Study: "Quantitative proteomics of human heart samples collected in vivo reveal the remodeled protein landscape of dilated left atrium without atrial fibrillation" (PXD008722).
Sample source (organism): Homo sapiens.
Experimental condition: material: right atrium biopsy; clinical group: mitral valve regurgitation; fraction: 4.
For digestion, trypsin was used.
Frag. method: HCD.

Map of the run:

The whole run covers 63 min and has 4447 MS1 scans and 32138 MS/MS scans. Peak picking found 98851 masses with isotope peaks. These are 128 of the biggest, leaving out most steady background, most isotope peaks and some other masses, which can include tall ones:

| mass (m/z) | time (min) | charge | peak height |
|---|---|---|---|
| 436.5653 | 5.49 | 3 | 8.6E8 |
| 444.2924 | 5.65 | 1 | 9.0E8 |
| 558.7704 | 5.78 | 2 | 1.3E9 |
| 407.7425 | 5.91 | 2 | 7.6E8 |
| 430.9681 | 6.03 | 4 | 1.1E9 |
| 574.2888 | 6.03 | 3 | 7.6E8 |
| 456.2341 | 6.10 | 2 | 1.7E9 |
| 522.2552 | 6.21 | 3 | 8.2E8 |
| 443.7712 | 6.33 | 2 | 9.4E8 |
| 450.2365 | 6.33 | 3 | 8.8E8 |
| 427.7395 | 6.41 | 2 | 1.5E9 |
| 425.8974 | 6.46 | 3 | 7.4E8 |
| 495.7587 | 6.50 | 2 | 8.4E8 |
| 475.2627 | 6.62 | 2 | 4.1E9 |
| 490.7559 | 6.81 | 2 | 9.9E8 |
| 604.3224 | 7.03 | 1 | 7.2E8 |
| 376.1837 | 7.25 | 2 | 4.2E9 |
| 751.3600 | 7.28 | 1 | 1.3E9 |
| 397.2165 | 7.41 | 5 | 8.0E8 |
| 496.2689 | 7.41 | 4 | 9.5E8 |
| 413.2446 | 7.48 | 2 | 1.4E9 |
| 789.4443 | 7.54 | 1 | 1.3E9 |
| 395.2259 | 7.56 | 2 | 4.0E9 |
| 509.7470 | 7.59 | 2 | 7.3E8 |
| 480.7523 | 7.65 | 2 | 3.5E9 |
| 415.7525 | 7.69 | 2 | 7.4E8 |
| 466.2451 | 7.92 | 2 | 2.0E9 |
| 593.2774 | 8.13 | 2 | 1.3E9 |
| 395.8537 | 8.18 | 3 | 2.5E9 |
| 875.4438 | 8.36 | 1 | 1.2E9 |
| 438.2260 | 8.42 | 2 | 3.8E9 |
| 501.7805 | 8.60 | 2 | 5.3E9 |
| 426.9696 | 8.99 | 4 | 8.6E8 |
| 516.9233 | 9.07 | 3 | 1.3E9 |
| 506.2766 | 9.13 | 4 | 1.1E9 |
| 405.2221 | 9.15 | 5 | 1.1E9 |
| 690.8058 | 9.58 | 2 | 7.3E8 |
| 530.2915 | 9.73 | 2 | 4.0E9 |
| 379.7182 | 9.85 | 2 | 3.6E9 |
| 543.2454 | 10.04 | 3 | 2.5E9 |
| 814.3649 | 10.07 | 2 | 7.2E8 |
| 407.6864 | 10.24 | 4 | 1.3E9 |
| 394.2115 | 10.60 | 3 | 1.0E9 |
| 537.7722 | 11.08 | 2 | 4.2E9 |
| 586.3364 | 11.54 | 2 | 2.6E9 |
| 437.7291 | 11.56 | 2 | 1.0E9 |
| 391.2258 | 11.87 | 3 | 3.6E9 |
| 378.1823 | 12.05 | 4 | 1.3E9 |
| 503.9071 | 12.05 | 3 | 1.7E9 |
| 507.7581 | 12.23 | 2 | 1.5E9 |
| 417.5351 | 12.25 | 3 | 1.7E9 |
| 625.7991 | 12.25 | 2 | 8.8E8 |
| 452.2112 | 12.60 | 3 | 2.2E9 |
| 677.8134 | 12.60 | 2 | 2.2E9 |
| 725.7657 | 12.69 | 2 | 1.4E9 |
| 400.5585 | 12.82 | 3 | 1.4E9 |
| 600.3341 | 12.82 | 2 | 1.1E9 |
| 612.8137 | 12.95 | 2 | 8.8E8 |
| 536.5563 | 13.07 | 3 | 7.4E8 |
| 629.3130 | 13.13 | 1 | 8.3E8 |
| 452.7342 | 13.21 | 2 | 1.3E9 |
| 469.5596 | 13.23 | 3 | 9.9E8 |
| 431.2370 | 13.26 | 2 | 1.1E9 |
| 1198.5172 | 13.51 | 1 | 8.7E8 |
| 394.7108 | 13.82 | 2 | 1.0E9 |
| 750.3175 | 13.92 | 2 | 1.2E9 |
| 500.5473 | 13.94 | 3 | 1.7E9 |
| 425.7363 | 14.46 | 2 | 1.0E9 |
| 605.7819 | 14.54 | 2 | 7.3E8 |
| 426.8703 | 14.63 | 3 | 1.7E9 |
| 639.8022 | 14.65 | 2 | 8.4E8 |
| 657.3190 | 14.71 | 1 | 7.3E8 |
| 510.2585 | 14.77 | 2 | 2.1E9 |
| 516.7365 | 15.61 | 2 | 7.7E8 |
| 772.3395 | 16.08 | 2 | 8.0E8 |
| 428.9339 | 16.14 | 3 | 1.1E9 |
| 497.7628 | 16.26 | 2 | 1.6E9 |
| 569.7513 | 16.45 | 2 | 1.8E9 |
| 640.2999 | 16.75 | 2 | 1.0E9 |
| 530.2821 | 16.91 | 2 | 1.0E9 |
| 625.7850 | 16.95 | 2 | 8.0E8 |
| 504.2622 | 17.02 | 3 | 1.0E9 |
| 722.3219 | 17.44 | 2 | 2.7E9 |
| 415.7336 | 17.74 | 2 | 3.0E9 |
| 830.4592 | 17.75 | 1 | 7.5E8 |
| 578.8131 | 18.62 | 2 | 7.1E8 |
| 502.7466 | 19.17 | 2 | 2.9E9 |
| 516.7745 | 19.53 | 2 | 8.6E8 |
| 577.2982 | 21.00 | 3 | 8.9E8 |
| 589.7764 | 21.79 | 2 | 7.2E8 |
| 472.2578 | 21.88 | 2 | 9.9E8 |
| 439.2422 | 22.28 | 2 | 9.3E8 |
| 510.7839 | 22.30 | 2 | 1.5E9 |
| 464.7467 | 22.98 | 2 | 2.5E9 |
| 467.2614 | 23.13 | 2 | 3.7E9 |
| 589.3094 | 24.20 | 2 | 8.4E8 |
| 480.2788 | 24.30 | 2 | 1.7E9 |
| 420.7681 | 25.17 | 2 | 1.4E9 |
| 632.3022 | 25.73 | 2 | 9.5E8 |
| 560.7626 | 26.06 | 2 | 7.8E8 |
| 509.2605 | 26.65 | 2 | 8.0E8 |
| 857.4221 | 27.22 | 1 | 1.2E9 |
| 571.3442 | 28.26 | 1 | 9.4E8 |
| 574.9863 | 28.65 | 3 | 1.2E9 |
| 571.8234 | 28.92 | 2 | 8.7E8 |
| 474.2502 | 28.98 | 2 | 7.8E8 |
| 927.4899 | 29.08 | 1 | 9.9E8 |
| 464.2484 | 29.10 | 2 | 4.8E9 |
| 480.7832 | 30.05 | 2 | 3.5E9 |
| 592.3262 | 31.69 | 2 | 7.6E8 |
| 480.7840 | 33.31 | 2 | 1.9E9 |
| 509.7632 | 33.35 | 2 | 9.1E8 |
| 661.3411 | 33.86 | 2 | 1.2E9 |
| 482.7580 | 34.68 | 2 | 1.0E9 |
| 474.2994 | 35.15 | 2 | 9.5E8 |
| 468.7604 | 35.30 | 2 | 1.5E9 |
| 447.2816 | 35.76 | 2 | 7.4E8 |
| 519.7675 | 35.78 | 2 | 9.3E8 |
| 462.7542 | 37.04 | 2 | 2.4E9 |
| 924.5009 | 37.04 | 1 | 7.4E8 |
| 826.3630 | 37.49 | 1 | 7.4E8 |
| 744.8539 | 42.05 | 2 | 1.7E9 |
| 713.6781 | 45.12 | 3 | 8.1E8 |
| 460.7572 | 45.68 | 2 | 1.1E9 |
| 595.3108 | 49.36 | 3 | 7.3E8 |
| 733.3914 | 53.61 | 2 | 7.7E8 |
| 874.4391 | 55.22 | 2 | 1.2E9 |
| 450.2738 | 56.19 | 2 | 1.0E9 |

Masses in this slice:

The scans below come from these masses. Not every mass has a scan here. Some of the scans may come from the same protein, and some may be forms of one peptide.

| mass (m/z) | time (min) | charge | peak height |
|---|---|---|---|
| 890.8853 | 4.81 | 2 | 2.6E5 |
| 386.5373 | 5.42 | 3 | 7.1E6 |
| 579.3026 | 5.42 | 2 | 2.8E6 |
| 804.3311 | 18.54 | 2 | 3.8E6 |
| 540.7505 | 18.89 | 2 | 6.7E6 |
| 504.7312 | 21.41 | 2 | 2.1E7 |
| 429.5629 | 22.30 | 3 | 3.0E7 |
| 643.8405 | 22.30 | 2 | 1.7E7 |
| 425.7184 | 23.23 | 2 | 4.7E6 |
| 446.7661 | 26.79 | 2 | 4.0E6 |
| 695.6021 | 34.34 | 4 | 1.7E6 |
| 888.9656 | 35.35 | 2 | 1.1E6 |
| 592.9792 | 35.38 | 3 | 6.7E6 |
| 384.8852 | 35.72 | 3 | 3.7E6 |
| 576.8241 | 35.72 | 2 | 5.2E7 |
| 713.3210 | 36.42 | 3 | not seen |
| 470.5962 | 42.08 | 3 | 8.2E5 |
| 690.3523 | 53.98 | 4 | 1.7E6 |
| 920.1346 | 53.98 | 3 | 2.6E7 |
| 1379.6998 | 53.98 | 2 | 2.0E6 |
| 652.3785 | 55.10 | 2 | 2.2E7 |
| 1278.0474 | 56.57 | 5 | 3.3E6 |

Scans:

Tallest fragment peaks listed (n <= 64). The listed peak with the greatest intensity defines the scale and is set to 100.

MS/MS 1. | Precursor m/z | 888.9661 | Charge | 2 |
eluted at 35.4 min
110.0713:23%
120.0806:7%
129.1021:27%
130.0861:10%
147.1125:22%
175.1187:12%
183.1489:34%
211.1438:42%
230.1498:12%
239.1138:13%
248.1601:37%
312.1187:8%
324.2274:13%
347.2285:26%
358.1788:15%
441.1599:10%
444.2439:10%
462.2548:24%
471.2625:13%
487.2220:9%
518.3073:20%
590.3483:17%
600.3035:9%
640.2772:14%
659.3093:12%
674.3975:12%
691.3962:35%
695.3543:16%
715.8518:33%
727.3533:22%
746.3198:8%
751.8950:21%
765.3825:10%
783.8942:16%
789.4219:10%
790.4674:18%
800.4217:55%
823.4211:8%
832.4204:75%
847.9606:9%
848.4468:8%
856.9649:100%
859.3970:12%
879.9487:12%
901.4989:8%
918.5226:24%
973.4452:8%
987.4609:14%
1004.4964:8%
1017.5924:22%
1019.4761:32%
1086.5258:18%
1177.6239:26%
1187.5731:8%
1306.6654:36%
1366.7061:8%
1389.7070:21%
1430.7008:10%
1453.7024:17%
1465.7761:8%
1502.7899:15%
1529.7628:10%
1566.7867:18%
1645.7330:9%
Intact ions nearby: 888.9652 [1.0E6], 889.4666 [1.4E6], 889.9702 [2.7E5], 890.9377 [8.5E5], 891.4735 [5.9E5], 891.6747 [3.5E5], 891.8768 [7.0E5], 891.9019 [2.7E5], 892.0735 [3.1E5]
Fragment matches: y1 +K 147.1125; y2 +T 248.1601; y3 +V 347.2285; y4 +D 462.2548; y5 +K 590.3483; y6 +T 691.3962; y7 +V 790.4674; y8 +Q 918.5226; y9 +V 1017.5924; y10 +C(cam) 1177.6239; y11 +E 1306.6654; y12 +M(ox) 1453.7024; y12 2+ 727.3533; y13 +L 1566.7867; y13 2+ 783.8942; y14 2+ +P 832.4204; b2 +LP 211.1438; b3 +L 324.2274; b4 +M(ox) 471.2625; b5 +E 600.3035; b7 +C(cam)V 859.3970; b8 +Q 987.4609; b9 +V 1086.5258; b10 +T 1187.5731; b12 +KD 1430.7008; b12 2+ 715.8518; b13 +V 1529.7628; b13 2+ 765.3825; y1-H2O 129.1021; y1-NH3 130.0861; y2-H2O 230.1498; y4-H2O 444.2439; y8-NH3 901.4989; y12-CH4SO 1389.7070; y12-CH4SO 2+ 695.3543; y13-CH4SO 1502.7899; y13-CH4SO 2+ 751.8950; y14-CH4SO 2+ 800.4217; y14-H2O 2+ 823.4211; b12-CH4SO 1366.7061; b13-CH4SO 1465.7761; a2 183.1489; precursor-CH4SO 2+ 856.9649; internal-PLM(ox) 358.1788; internal-PLM(ox)E 487.2220; internal-PLM(ox)EC(cam)V 746.3198
Hits:
- LPLM(ox)EC(cam)VQVTKDVTK | 0.99
Protein: ATP-dependent 6-phosphofructokinase, muscle type (PFKM, P08237)

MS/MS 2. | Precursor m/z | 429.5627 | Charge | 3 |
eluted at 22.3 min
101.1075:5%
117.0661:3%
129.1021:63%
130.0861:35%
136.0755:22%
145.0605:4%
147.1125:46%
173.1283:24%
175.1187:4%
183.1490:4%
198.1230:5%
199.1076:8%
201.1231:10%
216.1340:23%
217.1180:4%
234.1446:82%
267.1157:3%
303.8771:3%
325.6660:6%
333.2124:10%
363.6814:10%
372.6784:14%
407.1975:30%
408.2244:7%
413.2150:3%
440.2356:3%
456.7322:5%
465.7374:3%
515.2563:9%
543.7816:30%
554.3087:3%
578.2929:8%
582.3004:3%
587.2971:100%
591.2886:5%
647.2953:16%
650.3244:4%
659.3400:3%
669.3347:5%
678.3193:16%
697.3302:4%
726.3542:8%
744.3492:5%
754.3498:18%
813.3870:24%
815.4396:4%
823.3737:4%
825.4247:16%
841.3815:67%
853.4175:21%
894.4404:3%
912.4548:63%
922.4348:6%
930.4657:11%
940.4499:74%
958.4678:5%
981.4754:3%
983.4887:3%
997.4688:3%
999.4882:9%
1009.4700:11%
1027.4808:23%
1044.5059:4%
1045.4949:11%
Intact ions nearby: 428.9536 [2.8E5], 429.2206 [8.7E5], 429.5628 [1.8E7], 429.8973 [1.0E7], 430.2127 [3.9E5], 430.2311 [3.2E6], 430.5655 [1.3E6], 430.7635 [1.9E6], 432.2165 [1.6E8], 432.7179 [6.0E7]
Fragment matches: y1 +K 147.1125; y2 +S 234.1446; y3 +V 333.2124; y5 +YY 659.3400; y6 +R 815.4396; y6 2+ 408.2244; y7 +D 930.4657; y7 2+ 465.7374; y9 2+ +GV 543.7816; y10 2+ +S 587.2971; b2 +IS 201.1231; y1-H2O 129.1021; y1-NH3 130.0861; y2-H2O 216.1340; y2-NH3 217.1180; y7-H2O 912.4548; y7-H2O 2+ 456.7322; y10-H2O 2+ 578.2929; a2 173.1283; internal-SG-CO 117.0661; internal-SG 145.0605; internal-RYYV 582.3004; immonium K 101.1075; immonium Y 136.0755
Hits:
- ISGVDRYYVSK | 0.99
Protein: NADH dehydrogenase [ubiquinone] 1 alpha subcomplex subunit 1 (NDUFA1, O15239)

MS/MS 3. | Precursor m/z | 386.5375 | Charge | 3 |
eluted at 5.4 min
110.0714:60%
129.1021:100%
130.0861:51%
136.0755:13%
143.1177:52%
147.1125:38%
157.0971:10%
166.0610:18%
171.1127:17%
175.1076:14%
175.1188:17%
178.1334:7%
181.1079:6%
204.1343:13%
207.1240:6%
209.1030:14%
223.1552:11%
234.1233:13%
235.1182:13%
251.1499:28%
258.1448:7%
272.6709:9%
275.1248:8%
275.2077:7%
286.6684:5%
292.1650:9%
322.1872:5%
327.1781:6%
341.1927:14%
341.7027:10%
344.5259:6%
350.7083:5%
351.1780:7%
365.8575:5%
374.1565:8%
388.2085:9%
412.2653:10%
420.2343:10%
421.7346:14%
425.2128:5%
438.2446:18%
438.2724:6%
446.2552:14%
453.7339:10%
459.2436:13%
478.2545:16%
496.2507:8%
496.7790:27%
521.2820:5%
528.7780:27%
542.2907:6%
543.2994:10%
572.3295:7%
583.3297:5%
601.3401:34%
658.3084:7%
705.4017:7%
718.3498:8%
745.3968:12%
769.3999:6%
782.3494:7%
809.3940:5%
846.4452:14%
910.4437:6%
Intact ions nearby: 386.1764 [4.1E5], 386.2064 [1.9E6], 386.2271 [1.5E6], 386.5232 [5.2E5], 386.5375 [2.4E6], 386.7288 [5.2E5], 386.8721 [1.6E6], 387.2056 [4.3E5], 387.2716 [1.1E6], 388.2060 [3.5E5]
Fragment matches: y1 +K 147.1125; y2 +K 275.2077; y3 +Y 438.2724; y7 2+ 478.2545; y8 2+ +T 528.7780; y1-H2O 129.1021; y1-NH3 130.0861; y7-CH4SO 2+ 446.2552; y8-CH4SO 2+ 496.7790; a2 175.1076; immonium Y 136.0755
Hits:
- TTM(ox)RDVYKK | 0.99
Protein: Rab GDP dissociation inhibitor beta (GDI2, P50395)

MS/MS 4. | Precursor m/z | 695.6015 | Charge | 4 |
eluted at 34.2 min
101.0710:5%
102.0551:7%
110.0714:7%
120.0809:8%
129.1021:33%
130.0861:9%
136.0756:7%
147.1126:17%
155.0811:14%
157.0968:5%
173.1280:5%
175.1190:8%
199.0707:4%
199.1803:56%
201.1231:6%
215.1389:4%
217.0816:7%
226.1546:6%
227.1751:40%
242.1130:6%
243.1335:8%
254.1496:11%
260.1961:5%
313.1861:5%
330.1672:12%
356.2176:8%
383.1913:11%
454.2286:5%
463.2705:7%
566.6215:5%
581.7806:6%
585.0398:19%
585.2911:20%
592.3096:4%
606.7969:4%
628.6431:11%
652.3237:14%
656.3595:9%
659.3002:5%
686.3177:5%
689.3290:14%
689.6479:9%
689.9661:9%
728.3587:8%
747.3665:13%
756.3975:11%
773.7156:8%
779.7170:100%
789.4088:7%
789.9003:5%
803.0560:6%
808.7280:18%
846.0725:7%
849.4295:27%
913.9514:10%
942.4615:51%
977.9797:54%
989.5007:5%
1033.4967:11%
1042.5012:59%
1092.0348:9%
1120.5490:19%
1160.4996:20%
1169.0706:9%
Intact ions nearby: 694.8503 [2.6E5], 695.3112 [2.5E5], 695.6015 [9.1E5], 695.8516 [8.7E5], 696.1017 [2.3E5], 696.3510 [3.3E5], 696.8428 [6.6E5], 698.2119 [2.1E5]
Fragment matches: y1 +R 175.1190; y9 2+ 463.2705; y11 2+ +EE 592.3096; y12 2+ +K 656.3595; y14 2+ +AE 756.3975; y16 2+ +GE 849.4295; y16 3+ 566.6215; y17 2+ +E 913.9514; y18 2+ +G 942.4615; y18 3+ 628.6431; y19 2+ +A 977.9797; y19 3+ 652.3237; y20 2+ +E 1042.5012; y21 2+ +V 1092.0348; y21 3+ 728.3587; y22 2+ +G 1120.5490; y22 3+ 747.3665; y23 2+ +P 1169.0706; y23 3+ 779.7170; y24 3+ +S 808.7280; y24 4+ 606.7969; b2 +LL 227.1751; b3 +E 356.2176; y20-H2O 2+ 1033.4967; a2 199.1803; internal-GV-CO 129.1021; internal-PG 155.0811; internal-GV 157.0968; internal-ES-H2O 199.0707; internal-LE-CO 215.1389; internal-ES 217.0816; internal-SPG 242.1130; internal-LE 243.1335; internal-PGV 254.1496; internal-LES 330.1672; internal-PGVE 383.1913; internal-PGVEA 454.2286; immonium Q 101.0710; immonium E 102.0551
Hits:
- LLESPGVEAGEGEAEKEEAGAQGRPLR | 0.99
Protein: Phostensin (PPP1R18, Q6NYC8)

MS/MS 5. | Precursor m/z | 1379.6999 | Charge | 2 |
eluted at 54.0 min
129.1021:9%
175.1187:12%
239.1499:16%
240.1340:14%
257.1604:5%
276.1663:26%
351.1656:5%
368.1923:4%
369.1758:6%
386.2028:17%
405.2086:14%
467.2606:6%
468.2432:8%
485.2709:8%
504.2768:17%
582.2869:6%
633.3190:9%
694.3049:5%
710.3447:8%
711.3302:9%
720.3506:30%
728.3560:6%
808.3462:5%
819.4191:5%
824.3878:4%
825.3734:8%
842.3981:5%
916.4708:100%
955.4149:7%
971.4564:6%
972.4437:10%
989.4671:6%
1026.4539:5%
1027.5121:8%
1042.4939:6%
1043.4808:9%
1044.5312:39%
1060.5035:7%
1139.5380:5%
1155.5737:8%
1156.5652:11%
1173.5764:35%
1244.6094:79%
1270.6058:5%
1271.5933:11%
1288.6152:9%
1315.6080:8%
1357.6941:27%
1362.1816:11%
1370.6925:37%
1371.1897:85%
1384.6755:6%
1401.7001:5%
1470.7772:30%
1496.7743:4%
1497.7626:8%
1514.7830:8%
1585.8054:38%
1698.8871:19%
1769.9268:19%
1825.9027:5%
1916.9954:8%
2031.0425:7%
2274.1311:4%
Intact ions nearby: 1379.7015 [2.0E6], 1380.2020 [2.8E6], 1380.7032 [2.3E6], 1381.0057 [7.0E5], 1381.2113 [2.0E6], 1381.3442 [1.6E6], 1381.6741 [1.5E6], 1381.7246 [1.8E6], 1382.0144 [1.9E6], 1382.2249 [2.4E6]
Fragment matches: y1 +R 175.1187; y2 +T 276.1663; y3 +E 405.2086; y4 +V 504.2768; y5 +E 633.3190; y6 +S 720.3506; y7 +V 819.4191; y8 +P 916.4708; y9 +Q 1044.5312; y11 +AE 1244.6094; y12 +I 1357.6941; y13 +L 1470.7772; y15 +ID 1698.8871; y16 +A 1769.9268; y17 +F 1916.9954; y18 +N 2031.0425; y20 +NE 2274.1311; b2 +QK 257.1604; b3 +E 386.2028; b4 +V 485.2709; b6 +NE 728.3560; b7 +N 842.3981; b8 +F 989.4671; b9 +A 1060.5035; b11 +ID 1288.6152; b12 +L 1401.7001; b13 +I 1514.7830; b14 +A 1585.8054; y9-NH3 1027.5121; b2-H2O 239.1499; b2-NH3 240.1340; b3-H2O 368.1923; b3-NH3 369.1758; b4-H2O 467.2606; b4-NH3 468.2432; b5-NH3 582.2869; b6-H2O 710.3447; b6-NH3 711.3302; b7-H2O 824.3878; b7-NH3 825.3734; b8-H2O 971.4564; b8-NH3 972.4437; b9-H2O 1042.4939; b9-NH3 1043.4808; b10-H2O 1155.5737; b10-NH3 1156.5652; b11-H2O 1270.6058; b11-NH3 1271.5933; b12-NH3 1384.6755; b13-H2O 1496.7743; b13-NH3 1497.7626; b16-NH3 1825.9027; precursor-H2O 2+ 1370.6925; precursor-NH3 2+ 1371.1897
Hits:
- QKEVNENFAIDLIAEQPVSEVETR | 0.99
Protein: NADH dehydrogenase [ubiquinone] iron-sulfur protein 6, mitochondrial (NDUFS6, O75380)

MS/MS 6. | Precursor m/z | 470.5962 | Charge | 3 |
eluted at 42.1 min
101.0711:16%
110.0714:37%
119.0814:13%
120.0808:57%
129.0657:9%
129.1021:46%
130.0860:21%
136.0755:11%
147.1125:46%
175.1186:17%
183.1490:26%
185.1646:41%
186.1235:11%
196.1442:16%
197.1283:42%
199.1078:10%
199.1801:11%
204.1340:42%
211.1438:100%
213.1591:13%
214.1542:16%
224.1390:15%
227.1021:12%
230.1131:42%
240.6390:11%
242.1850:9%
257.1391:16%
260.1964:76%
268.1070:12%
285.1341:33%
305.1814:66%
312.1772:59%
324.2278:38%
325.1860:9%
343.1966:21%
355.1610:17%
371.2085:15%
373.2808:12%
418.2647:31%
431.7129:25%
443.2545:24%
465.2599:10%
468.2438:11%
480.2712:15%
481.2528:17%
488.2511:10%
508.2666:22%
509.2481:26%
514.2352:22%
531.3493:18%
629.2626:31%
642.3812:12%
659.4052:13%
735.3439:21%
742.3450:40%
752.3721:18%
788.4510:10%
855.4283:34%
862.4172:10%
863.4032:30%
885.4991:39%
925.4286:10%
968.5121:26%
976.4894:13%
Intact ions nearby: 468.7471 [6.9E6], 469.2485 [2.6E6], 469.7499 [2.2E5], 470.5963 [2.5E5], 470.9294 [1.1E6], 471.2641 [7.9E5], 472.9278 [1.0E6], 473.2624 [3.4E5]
Fragment matches: y1 +R 175.1186; y2 +H 312.1772; y4 +SD 514.2352; y5 +N(deam) 629.2626; y6 +L 742.3450; y7 +L 855.4283; y8 +L 968.5121; b2 +VL 213.1591; a2 185.1646; internal-LTQ-H2O 325.1860; internal-LTQ 343.1966; immonium Q 101.0711; immonium H 110.0714
Hits:
- VLTQLLLN(deam)SDHR | 0.99
Protein: Protein odr-4 homolog (ODR4, Q5SWX8)

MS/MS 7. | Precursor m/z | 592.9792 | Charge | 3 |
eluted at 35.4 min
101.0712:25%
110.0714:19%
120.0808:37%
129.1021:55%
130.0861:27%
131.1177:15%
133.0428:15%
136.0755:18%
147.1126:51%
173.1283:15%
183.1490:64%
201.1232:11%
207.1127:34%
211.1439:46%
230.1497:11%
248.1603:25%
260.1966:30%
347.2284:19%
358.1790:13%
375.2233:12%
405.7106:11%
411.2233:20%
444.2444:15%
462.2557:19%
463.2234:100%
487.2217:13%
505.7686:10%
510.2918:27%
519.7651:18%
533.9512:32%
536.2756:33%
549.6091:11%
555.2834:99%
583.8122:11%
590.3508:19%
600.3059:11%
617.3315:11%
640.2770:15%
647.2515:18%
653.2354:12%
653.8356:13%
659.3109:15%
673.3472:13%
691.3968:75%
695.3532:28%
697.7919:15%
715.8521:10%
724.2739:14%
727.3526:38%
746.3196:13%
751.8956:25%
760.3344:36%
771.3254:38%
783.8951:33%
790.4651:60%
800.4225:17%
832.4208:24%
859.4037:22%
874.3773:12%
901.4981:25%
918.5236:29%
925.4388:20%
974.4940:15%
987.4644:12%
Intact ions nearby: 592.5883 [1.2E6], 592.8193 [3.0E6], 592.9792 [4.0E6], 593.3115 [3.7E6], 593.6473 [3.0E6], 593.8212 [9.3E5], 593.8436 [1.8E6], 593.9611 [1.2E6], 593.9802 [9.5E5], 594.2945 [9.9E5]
The same neutral mass as scan 1, at another charge and at about the same time. Recurring here: that scan's y4, y5, y6, y7, y8, y12 2+, y13 2+ and y14 2+.
Fragment matches: y1 +K 147.1126; y2 +T 248.1603; y3 +V 347.2284; y4 +D 462.2557; y5 +K 590.3508; y6 +T 691.3968; y7 +V 790.4651; y8 +Q 918.5236; y11 2+ +EC(cam)V 653.8356; y12 2+ +M(ox) 727.3526; y13 2+ +L 783.8951; y14 2+ +P 832.4208; y14 3+ 555.2834; b2 +LP 211.1439; b5 +LM(ox)E 600.3059; b6 +C(cam) 760.3344; b7 +V 859.4037; b8 +Q 987.4644; b12 2+ 715.8521; y1-H2O 129.1021; y1-NH3 130.0861; y2-H2O 230.1497; y4-H2O 444.2444; y8-NH3 901.4981; y12-CH4SO 2+ 695.3532; y13-CH4SO 2+ 751.8956; y14-CH4SO 2+ 800.4225; a2 183.1490; internal-VT-CO 173.1283; internal-VT 201.1232; internal-PLM(ox) 358.1790; internal-PLM(ox)E 487.2217; internal-PLM(ox)EC(cam) 647.2515; internal-PLM(ox)EC(cam)V 746.3196; immonium Q 101.0712; immonium C(cam) 133.0428
Hits:
- LPLM(ox)EC(cam)VQVTKDVTK | 0.99
Protein: ATP-dependent 6-phosphofructokinase, muscle type (PFKM, P08237)

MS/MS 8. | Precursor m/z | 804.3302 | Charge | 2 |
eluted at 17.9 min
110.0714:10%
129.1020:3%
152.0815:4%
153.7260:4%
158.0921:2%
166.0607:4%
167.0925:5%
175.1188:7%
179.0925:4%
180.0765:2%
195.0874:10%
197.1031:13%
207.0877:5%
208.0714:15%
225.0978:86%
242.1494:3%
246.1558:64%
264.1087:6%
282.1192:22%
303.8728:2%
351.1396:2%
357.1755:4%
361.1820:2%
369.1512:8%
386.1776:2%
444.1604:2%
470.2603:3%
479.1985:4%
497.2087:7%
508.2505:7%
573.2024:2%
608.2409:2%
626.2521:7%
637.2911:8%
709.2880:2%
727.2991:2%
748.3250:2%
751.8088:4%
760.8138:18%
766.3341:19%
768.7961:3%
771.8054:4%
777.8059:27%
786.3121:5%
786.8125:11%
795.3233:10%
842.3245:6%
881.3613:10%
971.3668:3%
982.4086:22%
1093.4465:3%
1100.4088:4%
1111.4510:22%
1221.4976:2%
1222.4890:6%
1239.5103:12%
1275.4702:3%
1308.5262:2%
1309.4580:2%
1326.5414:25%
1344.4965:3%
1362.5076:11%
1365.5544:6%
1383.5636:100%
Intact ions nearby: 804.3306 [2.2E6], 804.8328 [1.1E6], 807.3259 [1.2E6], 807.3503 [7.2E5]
Fragment matches: -
Hits: no confident match

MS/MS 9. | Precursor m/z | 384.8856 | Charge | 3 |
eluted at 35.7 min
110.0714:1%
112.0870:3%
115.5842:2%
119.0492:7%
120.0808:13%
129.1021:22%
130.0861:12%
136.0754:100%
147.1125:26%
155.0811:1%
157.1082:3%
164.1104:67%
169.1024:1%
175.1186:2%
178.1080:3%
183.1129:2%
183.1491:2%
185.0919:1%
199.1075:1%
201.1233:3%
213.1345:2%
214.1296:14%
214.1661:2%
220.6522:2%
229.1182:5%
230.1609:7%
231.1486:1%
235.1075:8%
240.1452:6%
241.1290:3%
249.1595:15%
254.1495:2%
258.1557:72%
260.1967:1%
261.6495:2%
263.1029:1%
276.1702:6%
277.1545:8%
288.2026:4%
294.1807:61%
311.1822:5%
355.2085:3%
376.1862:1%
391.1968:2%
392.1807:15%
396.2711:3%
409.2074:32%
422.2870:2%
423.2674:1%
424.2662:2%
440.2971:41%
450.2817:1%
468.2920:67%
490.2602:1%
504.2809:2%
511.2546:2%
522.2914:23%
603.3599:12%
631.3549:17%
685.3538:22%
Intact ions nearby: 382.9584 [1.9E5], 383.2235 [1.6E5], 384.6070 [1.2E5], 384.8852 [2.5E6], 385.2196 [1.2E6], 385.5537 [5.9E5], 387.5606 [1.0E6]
Fragment matches: y1 +K 147.1125; y2 +F 294.1807; y3 +D 409.2074; y4 +I 522.2914; y4 2+ 261.6495; y5 +Y 685.3538; b2 +RT 258.1557; b3 +P 355.2085; b3 2+ 178.1080; b4 +L 468.2920; b5 +Y 631.3549; y1-H2O 129.1021; y1-NH3 130.0861; y2-H2O 276.1702; y2-NH3 277.1545; y3-H2O 391.1968; y3-NH3 392.1807; y4-H2O 504.2809; y8-NH3 2+ 490.2602; b2-H2O 240.1452; b2-NH3 241.1290; b3-H2O 2+ 169.1024; b4-H2O 450.2817; a2 230.1609; a4 440.2971; a5 603.3599; internal-TP 199.1075; internal-ID-CO 201.1233; internal-ID 229.1182; internal-DF-CO 235.1075; internal-DF 263.1029; internal-IDF 376.1862; immonium R-NH3 112.0870; immonium F 120.0808; immonium Y 136.0754
Hits:
- RTPLYIDFK | 0.99
Protein: Bone morphogenetic protein 10 (BMP10, O95393)

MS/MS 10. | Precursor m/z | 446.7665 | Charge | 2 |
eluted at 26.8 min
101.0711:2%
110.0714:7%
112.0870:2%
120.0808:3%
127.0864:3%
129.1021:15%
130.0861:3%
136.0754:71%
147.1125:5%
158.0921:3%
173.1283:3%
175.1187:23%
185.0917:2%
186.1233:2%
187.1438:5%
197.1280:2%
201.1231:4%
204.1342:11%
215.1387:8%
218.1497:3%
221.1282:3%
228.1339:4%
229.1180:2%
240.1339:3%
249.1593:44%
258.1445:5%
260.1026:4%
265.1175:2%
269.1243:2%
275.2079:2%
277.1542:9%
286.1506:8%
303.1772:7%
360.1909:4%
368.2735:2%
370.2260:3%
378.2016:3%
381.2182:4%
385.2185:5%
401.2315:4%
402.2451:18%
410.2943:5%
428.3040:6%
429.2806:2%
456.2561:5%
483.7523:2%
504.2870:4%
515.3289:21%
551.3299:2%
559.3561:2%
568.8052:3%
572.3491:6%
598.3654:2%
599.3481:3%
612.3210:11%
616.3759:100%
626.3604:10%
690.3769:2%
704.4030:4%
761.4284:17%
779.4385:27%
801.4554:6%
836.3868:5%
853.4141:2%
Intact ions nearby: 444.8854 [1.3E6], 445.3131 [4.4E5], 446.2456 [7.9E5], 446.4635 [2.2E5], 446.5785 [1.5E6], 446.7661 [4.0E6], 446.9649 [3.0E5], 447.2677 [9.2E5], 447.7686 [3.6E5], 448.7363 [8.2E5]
Fragment matches: y1 +R 175.1187; y2 +Q 303.1772; y3 +V 402.2451; y4 +L 515.3289; y5 +T 616.3759; y6 +Y 779.4385; b2 +LY 277.1542; b3 +T 378.2016; y1-NH3 158.0921; y2-NH3 286.1506; y3-NH3 385.2185; y5-H2O 598.3654; y5-NH3 599.3481; y6-H2O 761.4284; y6-H2O 2+ 381.2182; b3-H2O 360.1909; b5-H2O 572.3491; a2 249.1593; internal-TL-CO 187.1438; internal-TL-H2O 197.1280; internal-TL 215.1387; internal-VQ 228.1339; internal-YT 265.1175; immonium Q 101.0711; immonium R-NH3 112.0870; immonium Y 136.0754
Hits:
- LYTLVQR | 0.99
Protein: Bone morphogenetic protein 10 (BMP10, O95393) (or a close relative)

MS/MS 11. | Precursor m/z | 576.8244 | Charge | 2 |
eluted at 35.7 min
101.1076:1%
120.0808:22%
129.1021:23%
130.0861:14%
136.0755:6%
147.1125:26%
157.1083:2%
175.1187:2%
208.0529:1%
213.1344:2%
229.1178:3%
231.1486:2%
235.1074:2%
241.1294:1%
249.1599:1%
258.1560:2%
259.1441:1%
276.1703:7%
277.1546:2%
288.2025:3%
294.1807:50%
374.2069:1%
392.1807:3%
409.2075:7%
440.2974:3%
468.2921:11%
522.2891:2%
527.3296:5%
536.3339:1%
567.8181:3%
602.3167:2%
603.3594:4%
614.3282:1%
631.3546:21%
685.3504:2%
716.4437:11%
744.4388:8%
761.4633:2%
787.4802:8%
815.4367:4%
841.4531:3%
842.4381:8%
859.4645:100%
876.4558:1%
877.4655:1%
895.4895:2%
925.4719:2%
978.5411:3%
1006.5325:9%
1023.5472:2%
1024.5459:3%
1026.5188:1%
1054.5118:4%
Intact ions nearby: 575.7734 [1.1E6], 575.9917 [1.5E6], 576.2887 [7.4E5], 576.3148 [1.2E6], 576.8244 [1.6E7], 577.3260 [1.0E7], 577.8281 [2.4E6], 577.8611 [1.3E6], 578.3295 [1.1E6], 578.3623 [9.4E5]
The same neutral mass as scan 9, in a different charge state and at about the same time. Shared peaks include that scan's b2, b4, b5, y1, y2, y3, y4 and y5.
Fragment matches: y1 +K 147.1125; y2 +F 294.1807; y3 +D 409.2075; y4 +I 522.2891; y5 +Y 685.3504; y7 +PL 895.4895; b2 +RT 258.1560; b4 +PL 468.2921; b5 +Y 631.3546; b6 +I 744.4388; b7 +D 859.4645; b8 +F 1006.5325; y1-H2O 129.1021; y1-NH3 130.0861; y2-H2O 276.1703; y2-NH3 277.1546; y3-NH3 392.1807; b2-NH3 241.1294; b5-NH3 614.3282; b7-H2O 841.4531; b7-NH3 842.4381; a4 440.2974; a5 603.3594; a6 716.4437; a8 978.5411; precursor-H2O 2+ 567.8181; internal-ID 229.1178; internal-PLY 374.2069; internal-PLYID 602.3167; immonium K 101.1076; immonium F 120.0808; immonium Y 136.0755
Hits:
- RTPLYIDFK | 0.99
Protein: Bone morphogenetic protein 10 (BMP10, O95393)

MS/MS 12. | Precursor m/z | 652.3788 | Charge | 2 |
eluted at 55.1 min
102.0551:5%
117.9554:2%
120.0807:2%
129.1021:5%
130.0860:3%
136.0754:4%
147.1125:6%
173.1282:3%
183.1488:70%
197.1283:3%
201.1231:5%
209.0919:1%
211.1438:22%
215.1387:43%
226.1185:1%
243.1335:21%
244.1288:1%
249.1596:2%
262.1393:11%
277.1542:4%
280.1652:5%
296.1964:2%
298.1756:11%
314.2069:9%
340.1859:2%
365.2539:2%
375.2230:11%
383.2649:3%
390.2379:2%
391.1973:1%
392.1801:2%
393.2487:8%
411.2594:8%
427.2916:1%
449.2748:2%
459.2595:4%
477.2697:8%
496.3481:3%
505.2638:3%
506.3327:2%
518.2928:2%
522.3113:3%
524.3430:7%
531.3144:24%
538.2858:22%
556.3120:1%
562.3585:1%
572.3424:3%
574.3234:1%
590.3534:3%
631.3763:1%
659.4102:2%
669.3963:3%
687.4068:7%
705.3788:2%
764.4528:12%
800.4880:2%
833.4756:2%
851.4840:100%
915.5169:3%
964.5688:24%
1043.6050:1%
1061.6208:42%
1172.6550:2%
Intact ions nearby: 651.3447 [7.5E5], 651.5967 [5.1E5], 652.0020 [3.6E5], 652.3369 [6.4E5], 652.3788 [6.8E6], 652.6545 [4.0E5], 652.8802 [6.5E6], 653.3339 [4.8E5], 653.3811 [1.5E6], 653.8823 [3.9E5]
Fragment matches: y1 +K 147.1125; y2 +D 262.1393; y3 +L 375.2230; y4 +Y 538.2858; y6 +IL 764.4528; y7 +S 851.4840; y8 +I 964.5688; y9 +P 1061.6208; y9 2+ 531.3144; b2 +LE 243.1335; b3 +P 340.1859; y1-H2O 129.1021; y1-NH3 130.0860; y2-H2O 244.1288; y7-H2O 833.4756; y9-H2O 1043.6050; y9-H2O 2+ 522.3113; y10-H2O 1172.6550; a2 215.1387; internal-IS-CO 173.1282; internal-PI-CO 183.1488; internal-IS 201.1231; internal-PI 211.1438; internal-LY-CO 249.1596; internal-LY 277.1542; internal-PIS-H2O 280.1652; internal-ISI-H2O 296.1964; internal-PIS 298.1756; internal-ISI 314.2069; internal-ILY 390.2379; internal-YLD 392.1801; internal-PISI 411.2594; internal-ISIL 427.2916; internal-SILY 477.2697; internal-LYLD 505.2638; internal-PISIL 524.3430; internal-PISILY 687.4068; immonium E 102.0551; immonium Y 136.0754
Hits:
- LEPISILYLDK | 0.99
Protein: Bone morphogenetic protein 10 (BMP10, O95393)

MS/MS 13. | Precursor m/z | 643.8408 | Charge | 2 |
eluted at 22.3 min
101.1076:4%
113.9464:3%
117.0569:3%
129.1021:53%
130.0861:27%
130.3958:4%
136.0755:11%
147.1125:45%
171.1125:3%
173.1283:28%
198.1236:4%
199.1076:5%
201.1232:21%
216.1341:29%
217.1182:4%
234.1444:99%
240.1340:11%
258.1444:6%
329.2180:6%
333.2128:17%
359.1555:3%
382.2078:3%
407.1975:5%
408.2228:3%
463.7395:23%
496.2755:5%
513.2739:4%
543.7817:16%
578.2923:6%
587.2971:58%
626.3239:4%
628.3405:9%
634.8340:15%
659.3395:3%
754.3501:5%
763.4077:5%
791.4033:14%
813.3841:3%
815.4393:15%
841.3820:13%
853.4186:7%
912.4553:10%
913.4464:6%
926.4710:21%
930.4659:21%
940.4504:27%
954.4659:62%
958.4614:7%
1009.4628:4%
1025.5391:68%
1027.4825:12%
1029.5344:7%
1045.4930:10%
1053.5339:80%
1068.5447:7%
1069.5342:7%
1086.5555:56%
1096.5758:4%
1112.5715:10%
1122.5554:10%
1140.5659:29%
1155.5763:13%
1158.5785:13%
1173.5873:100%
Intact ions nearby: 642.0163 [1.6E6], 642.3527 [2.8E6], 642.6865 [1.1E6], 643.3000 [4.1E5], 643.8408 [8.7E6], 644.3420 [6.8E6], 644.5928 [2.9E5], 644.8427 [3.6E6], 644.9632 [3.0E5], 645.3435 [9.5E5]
Same neutral mass as scan 2, in a different charge state and at about the same time. Recurring here: scan 2's y2, y3, y5, y6, y6 2+, y7, y9 2+ and y10 2+.
Fragment matches: y1 +K 147.1125; y2 +S 234.1444; y3 +V 333.2128; y4 +Y 496.2755; y5 +Y 659.3395; y6 +R 815.4393; y6 2+ 408.2228; y7 +D 930.4659; y8 +V 1029.5344; y9 +G 1086.5555; y9 2+ 543.7817; y10 +S 1173.5873; y10 2+ 587.2971; b2 +IS 201.1232; b3 +G 258.1444; b6 +VDR 628.3405; b7 +Y 791.4033; b8 +Y 954.4659; b9 +V 1053.5339; b10 +S 1140.5659; y1-H2O 129.1021; y1-NH3 130.0861; y2-H2O 216.1341; y2-NH3 217.1182; y7-H2O 912.4553; y7-NH3 913.4464; y9-H2O 1068.5447; y9-NH3 1069.5342; y10-H2O 1155.5763; y10-H2O 2+ 578.2923; b3-H2O 240.1340; b10-H2O 1122.5554; a2 173.1283; a7 763.4077; a8 926.4710; a9 1025.5391; a10 1112.5715; precursor-H2O 2+ 634.8340; internal-SGVD 359.1555; immonium K 101.1076; immonium Y 136.0755
Hits:
- ISGVDRYYVSK | 0.99
Protein: NADH dehydrogenase [ubiquinone] 1 alpha subcomplex subunit 1 (NDUFA1, O15239)

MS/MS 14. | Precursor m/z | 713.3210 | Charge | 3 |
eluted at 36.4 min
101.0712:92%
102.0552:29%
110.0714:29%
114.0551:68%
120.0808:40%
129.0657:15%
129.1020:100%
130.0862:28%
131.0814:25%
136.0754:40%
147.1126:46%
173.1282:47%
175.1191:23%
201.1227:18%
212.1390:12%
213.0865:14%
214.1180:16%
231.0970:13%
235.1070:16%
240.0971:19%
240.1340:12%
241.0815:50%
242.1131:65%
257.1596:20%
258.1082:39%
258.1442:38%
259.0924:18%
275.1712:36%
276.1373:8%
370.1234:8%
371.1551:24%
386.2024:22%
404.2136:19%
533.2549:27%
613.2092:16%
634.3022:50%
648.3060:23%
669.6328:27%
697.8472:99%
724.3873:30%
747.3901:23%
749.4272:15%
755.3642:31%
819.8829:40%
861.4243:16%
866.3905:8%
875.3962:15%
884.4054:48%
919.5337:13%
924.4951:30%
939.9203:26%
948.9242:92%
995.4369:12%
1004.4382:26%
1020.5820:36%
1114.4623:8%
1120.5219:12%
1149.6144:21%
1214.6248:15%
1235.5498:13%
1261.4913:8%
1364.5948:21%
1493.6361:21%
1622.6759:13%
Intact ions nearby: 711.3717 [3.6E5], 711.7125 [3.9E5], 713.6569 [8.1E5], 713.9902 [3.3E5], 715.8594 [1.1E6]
Fragment matches: y1 +K 147.1126; y2 +Q 275.1712; y3 +E 404.2136; y4 +E 533.2549; y5 +T 634.3022; y6 +L 747.3901; y7 +N 861.4243; y11 2+ 697.8472; y12 2+ +D 755.3642; y13 2+ +E 819.8829; y14 2+ +E 884.4054; y15 2+ +E 948.9242; b1 +(ac)-A 114.0551; b2 +Q 242.1131; b3 +E 371.1551; b9 1114.4623; y1-H2O 129.1020; y1-NH3 130.0862; y2-H2O 257.1596; y2-NH3 258.1442; y3-H2O 386.2024; y14-H2O 2+ 875.3962; y15-H2O 2+ 939.9203; y16-NH3 2+ 1004.4382; a2 214.1180; internal-TE-H2O 213.0865; internal-TE 231.0970; internal-QE-H2O 240.0971; internal-EE-H2O 241.0815; internal-QE 258.1082; internal-EE 259.0924; immonium Q 101.0712; immonium E 102.0552; immonium Y 136.0754
Hits:
- (ac)-AQEEEDVRDYNLTEEQK | 0.99
Protein: Protein archease (ZBTB8OS, Q8IWT0)

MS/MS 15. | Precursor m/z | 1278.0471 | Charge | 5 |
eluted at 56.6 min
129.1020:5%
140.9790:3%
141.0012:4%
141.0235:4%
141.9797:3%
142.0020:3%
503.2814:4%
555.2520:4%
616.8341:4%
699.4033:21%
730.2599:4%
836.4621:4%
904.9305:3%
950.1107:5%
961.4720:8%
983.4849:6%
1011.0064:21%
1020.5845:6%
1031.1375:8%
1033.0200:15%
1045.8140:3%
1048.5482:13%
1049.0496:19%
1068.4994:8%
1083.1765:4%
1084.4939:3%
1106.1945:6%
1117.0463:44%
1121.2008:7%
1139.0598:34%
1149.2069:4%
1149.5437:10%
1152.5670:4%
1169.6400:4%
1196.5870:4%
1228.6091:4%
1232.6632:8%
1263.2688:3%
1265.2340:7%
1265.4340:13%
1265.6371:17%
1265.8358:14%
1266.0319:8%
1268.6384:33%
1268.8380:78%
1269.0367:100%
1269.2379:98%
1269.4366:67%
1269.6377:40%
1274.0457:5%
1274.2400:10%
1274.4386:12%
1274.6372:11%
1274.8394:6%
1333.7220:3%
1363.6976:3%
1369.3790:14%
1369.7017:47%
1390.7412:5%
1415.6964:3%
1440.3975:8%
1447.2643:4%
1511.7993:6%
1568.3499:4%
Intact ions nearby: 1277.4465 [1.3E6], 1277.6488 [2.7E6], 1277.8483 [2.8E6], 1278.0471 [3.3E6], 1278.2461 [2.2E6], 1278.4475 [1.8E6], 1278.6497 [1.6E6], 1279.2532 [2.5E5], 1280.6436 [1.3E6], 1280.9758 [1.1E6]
Fragment matches: -
Hits: not identified

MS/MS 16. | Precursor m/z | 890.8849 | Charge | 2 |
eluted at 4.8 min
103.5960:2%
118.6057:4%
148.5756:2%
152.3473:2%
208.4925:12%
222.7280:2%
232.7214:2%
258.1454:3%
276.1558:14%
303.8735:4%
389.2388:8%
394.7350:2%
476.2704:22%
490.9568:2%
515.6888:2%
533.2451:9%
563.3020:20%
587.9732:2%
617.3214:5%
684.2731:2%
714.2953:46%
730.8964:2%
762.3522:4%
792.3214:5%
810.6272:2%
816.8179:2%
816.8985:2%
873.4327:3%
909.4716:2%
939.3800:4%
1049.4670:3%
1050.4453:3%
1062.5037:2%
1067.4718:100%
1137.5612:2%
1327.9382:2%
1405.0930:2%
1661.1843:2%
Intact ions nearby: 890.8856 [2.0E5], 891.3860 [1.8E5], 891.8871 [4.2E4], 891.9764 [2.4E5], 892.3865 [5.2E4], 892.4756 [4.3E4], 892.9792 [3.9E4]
Fragment matches: -
Hits: unidentified

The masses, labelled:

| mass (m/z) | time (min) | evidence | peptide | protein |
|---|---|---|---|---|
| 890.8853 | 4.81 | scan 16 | unassigned | - |
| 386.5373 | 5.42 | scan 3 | TTM(ox)RDVYKK | GDI2 |
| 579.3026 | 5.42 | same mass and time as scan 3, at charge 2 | TTM(ox)RDVYKK | GDI2 |
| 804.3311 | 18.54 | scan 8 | unassigned | - |
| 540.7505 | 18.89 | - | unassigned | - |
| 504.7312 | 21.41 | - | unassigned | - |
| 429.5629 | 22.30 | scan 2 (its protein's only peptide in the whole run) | ISGVDRYYVSK | NDUFA1 (rests on one peptide) |
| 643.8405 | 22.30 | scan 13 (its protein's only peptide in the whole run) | ISGVDRYYVSK | NDUFA1 (rests on one peptide) |
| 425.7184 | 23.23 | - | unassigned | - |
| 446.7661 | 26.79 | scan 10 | LYTLVQR | BMP10 (or a close relative) |
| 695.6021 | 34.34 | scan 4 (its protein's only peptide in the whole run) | LLESPGVEAGEGEAEKEEAGAQGRPLR | PPP1R18 (rests on one peptide) |
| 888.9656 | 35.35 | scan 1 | LPLM(ox)EC(cam)VQVTKDVTK | PFKM |
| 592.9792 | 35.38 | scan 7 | LPLM(ox)EC(cam)VQVTKDVTK | PFKM |
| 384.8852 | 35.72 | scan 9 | RTPLYIDFK | BMP10 |
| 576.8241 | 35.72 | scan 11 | RTPLYIDFK | BMP10 |
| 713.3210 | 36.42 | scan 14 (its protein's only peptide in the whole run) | (ac)-AQEEEDVRDYNLTEEQK | ZBTB8OS (rests on one peptide) |
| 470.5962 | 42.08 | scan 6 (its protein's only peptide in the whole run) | VLTQLLLN(deam)SDHR | ODR4 (rests on one peptide) |
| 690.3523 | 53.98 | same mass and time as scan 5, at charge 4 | QKEVNENFAIDLIAEQPVSEVETR | NDUFS6 |
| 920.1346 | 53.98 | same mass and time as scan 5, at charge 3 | QKEVNENFAIDLIAEQPVSEVETR | NDUFS6 |
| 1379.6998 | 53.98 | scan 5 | QKEVNENFAIDLIAEQPVSEVETR | NDUFS6 |
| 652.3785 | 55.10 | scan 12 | LEPISILYLDK | BMP10 |
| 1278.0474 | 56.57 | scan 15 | unassigned | - |

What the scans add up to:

- Scans 9, 10, 11 and 12: 3 peptides of Bone morphogenetic protein 10 (BMP10, O95393). These scans cover residues 147-153, 325-333 and 394-404 of its 424 residues. 1 of the peptides could also come from a close relative.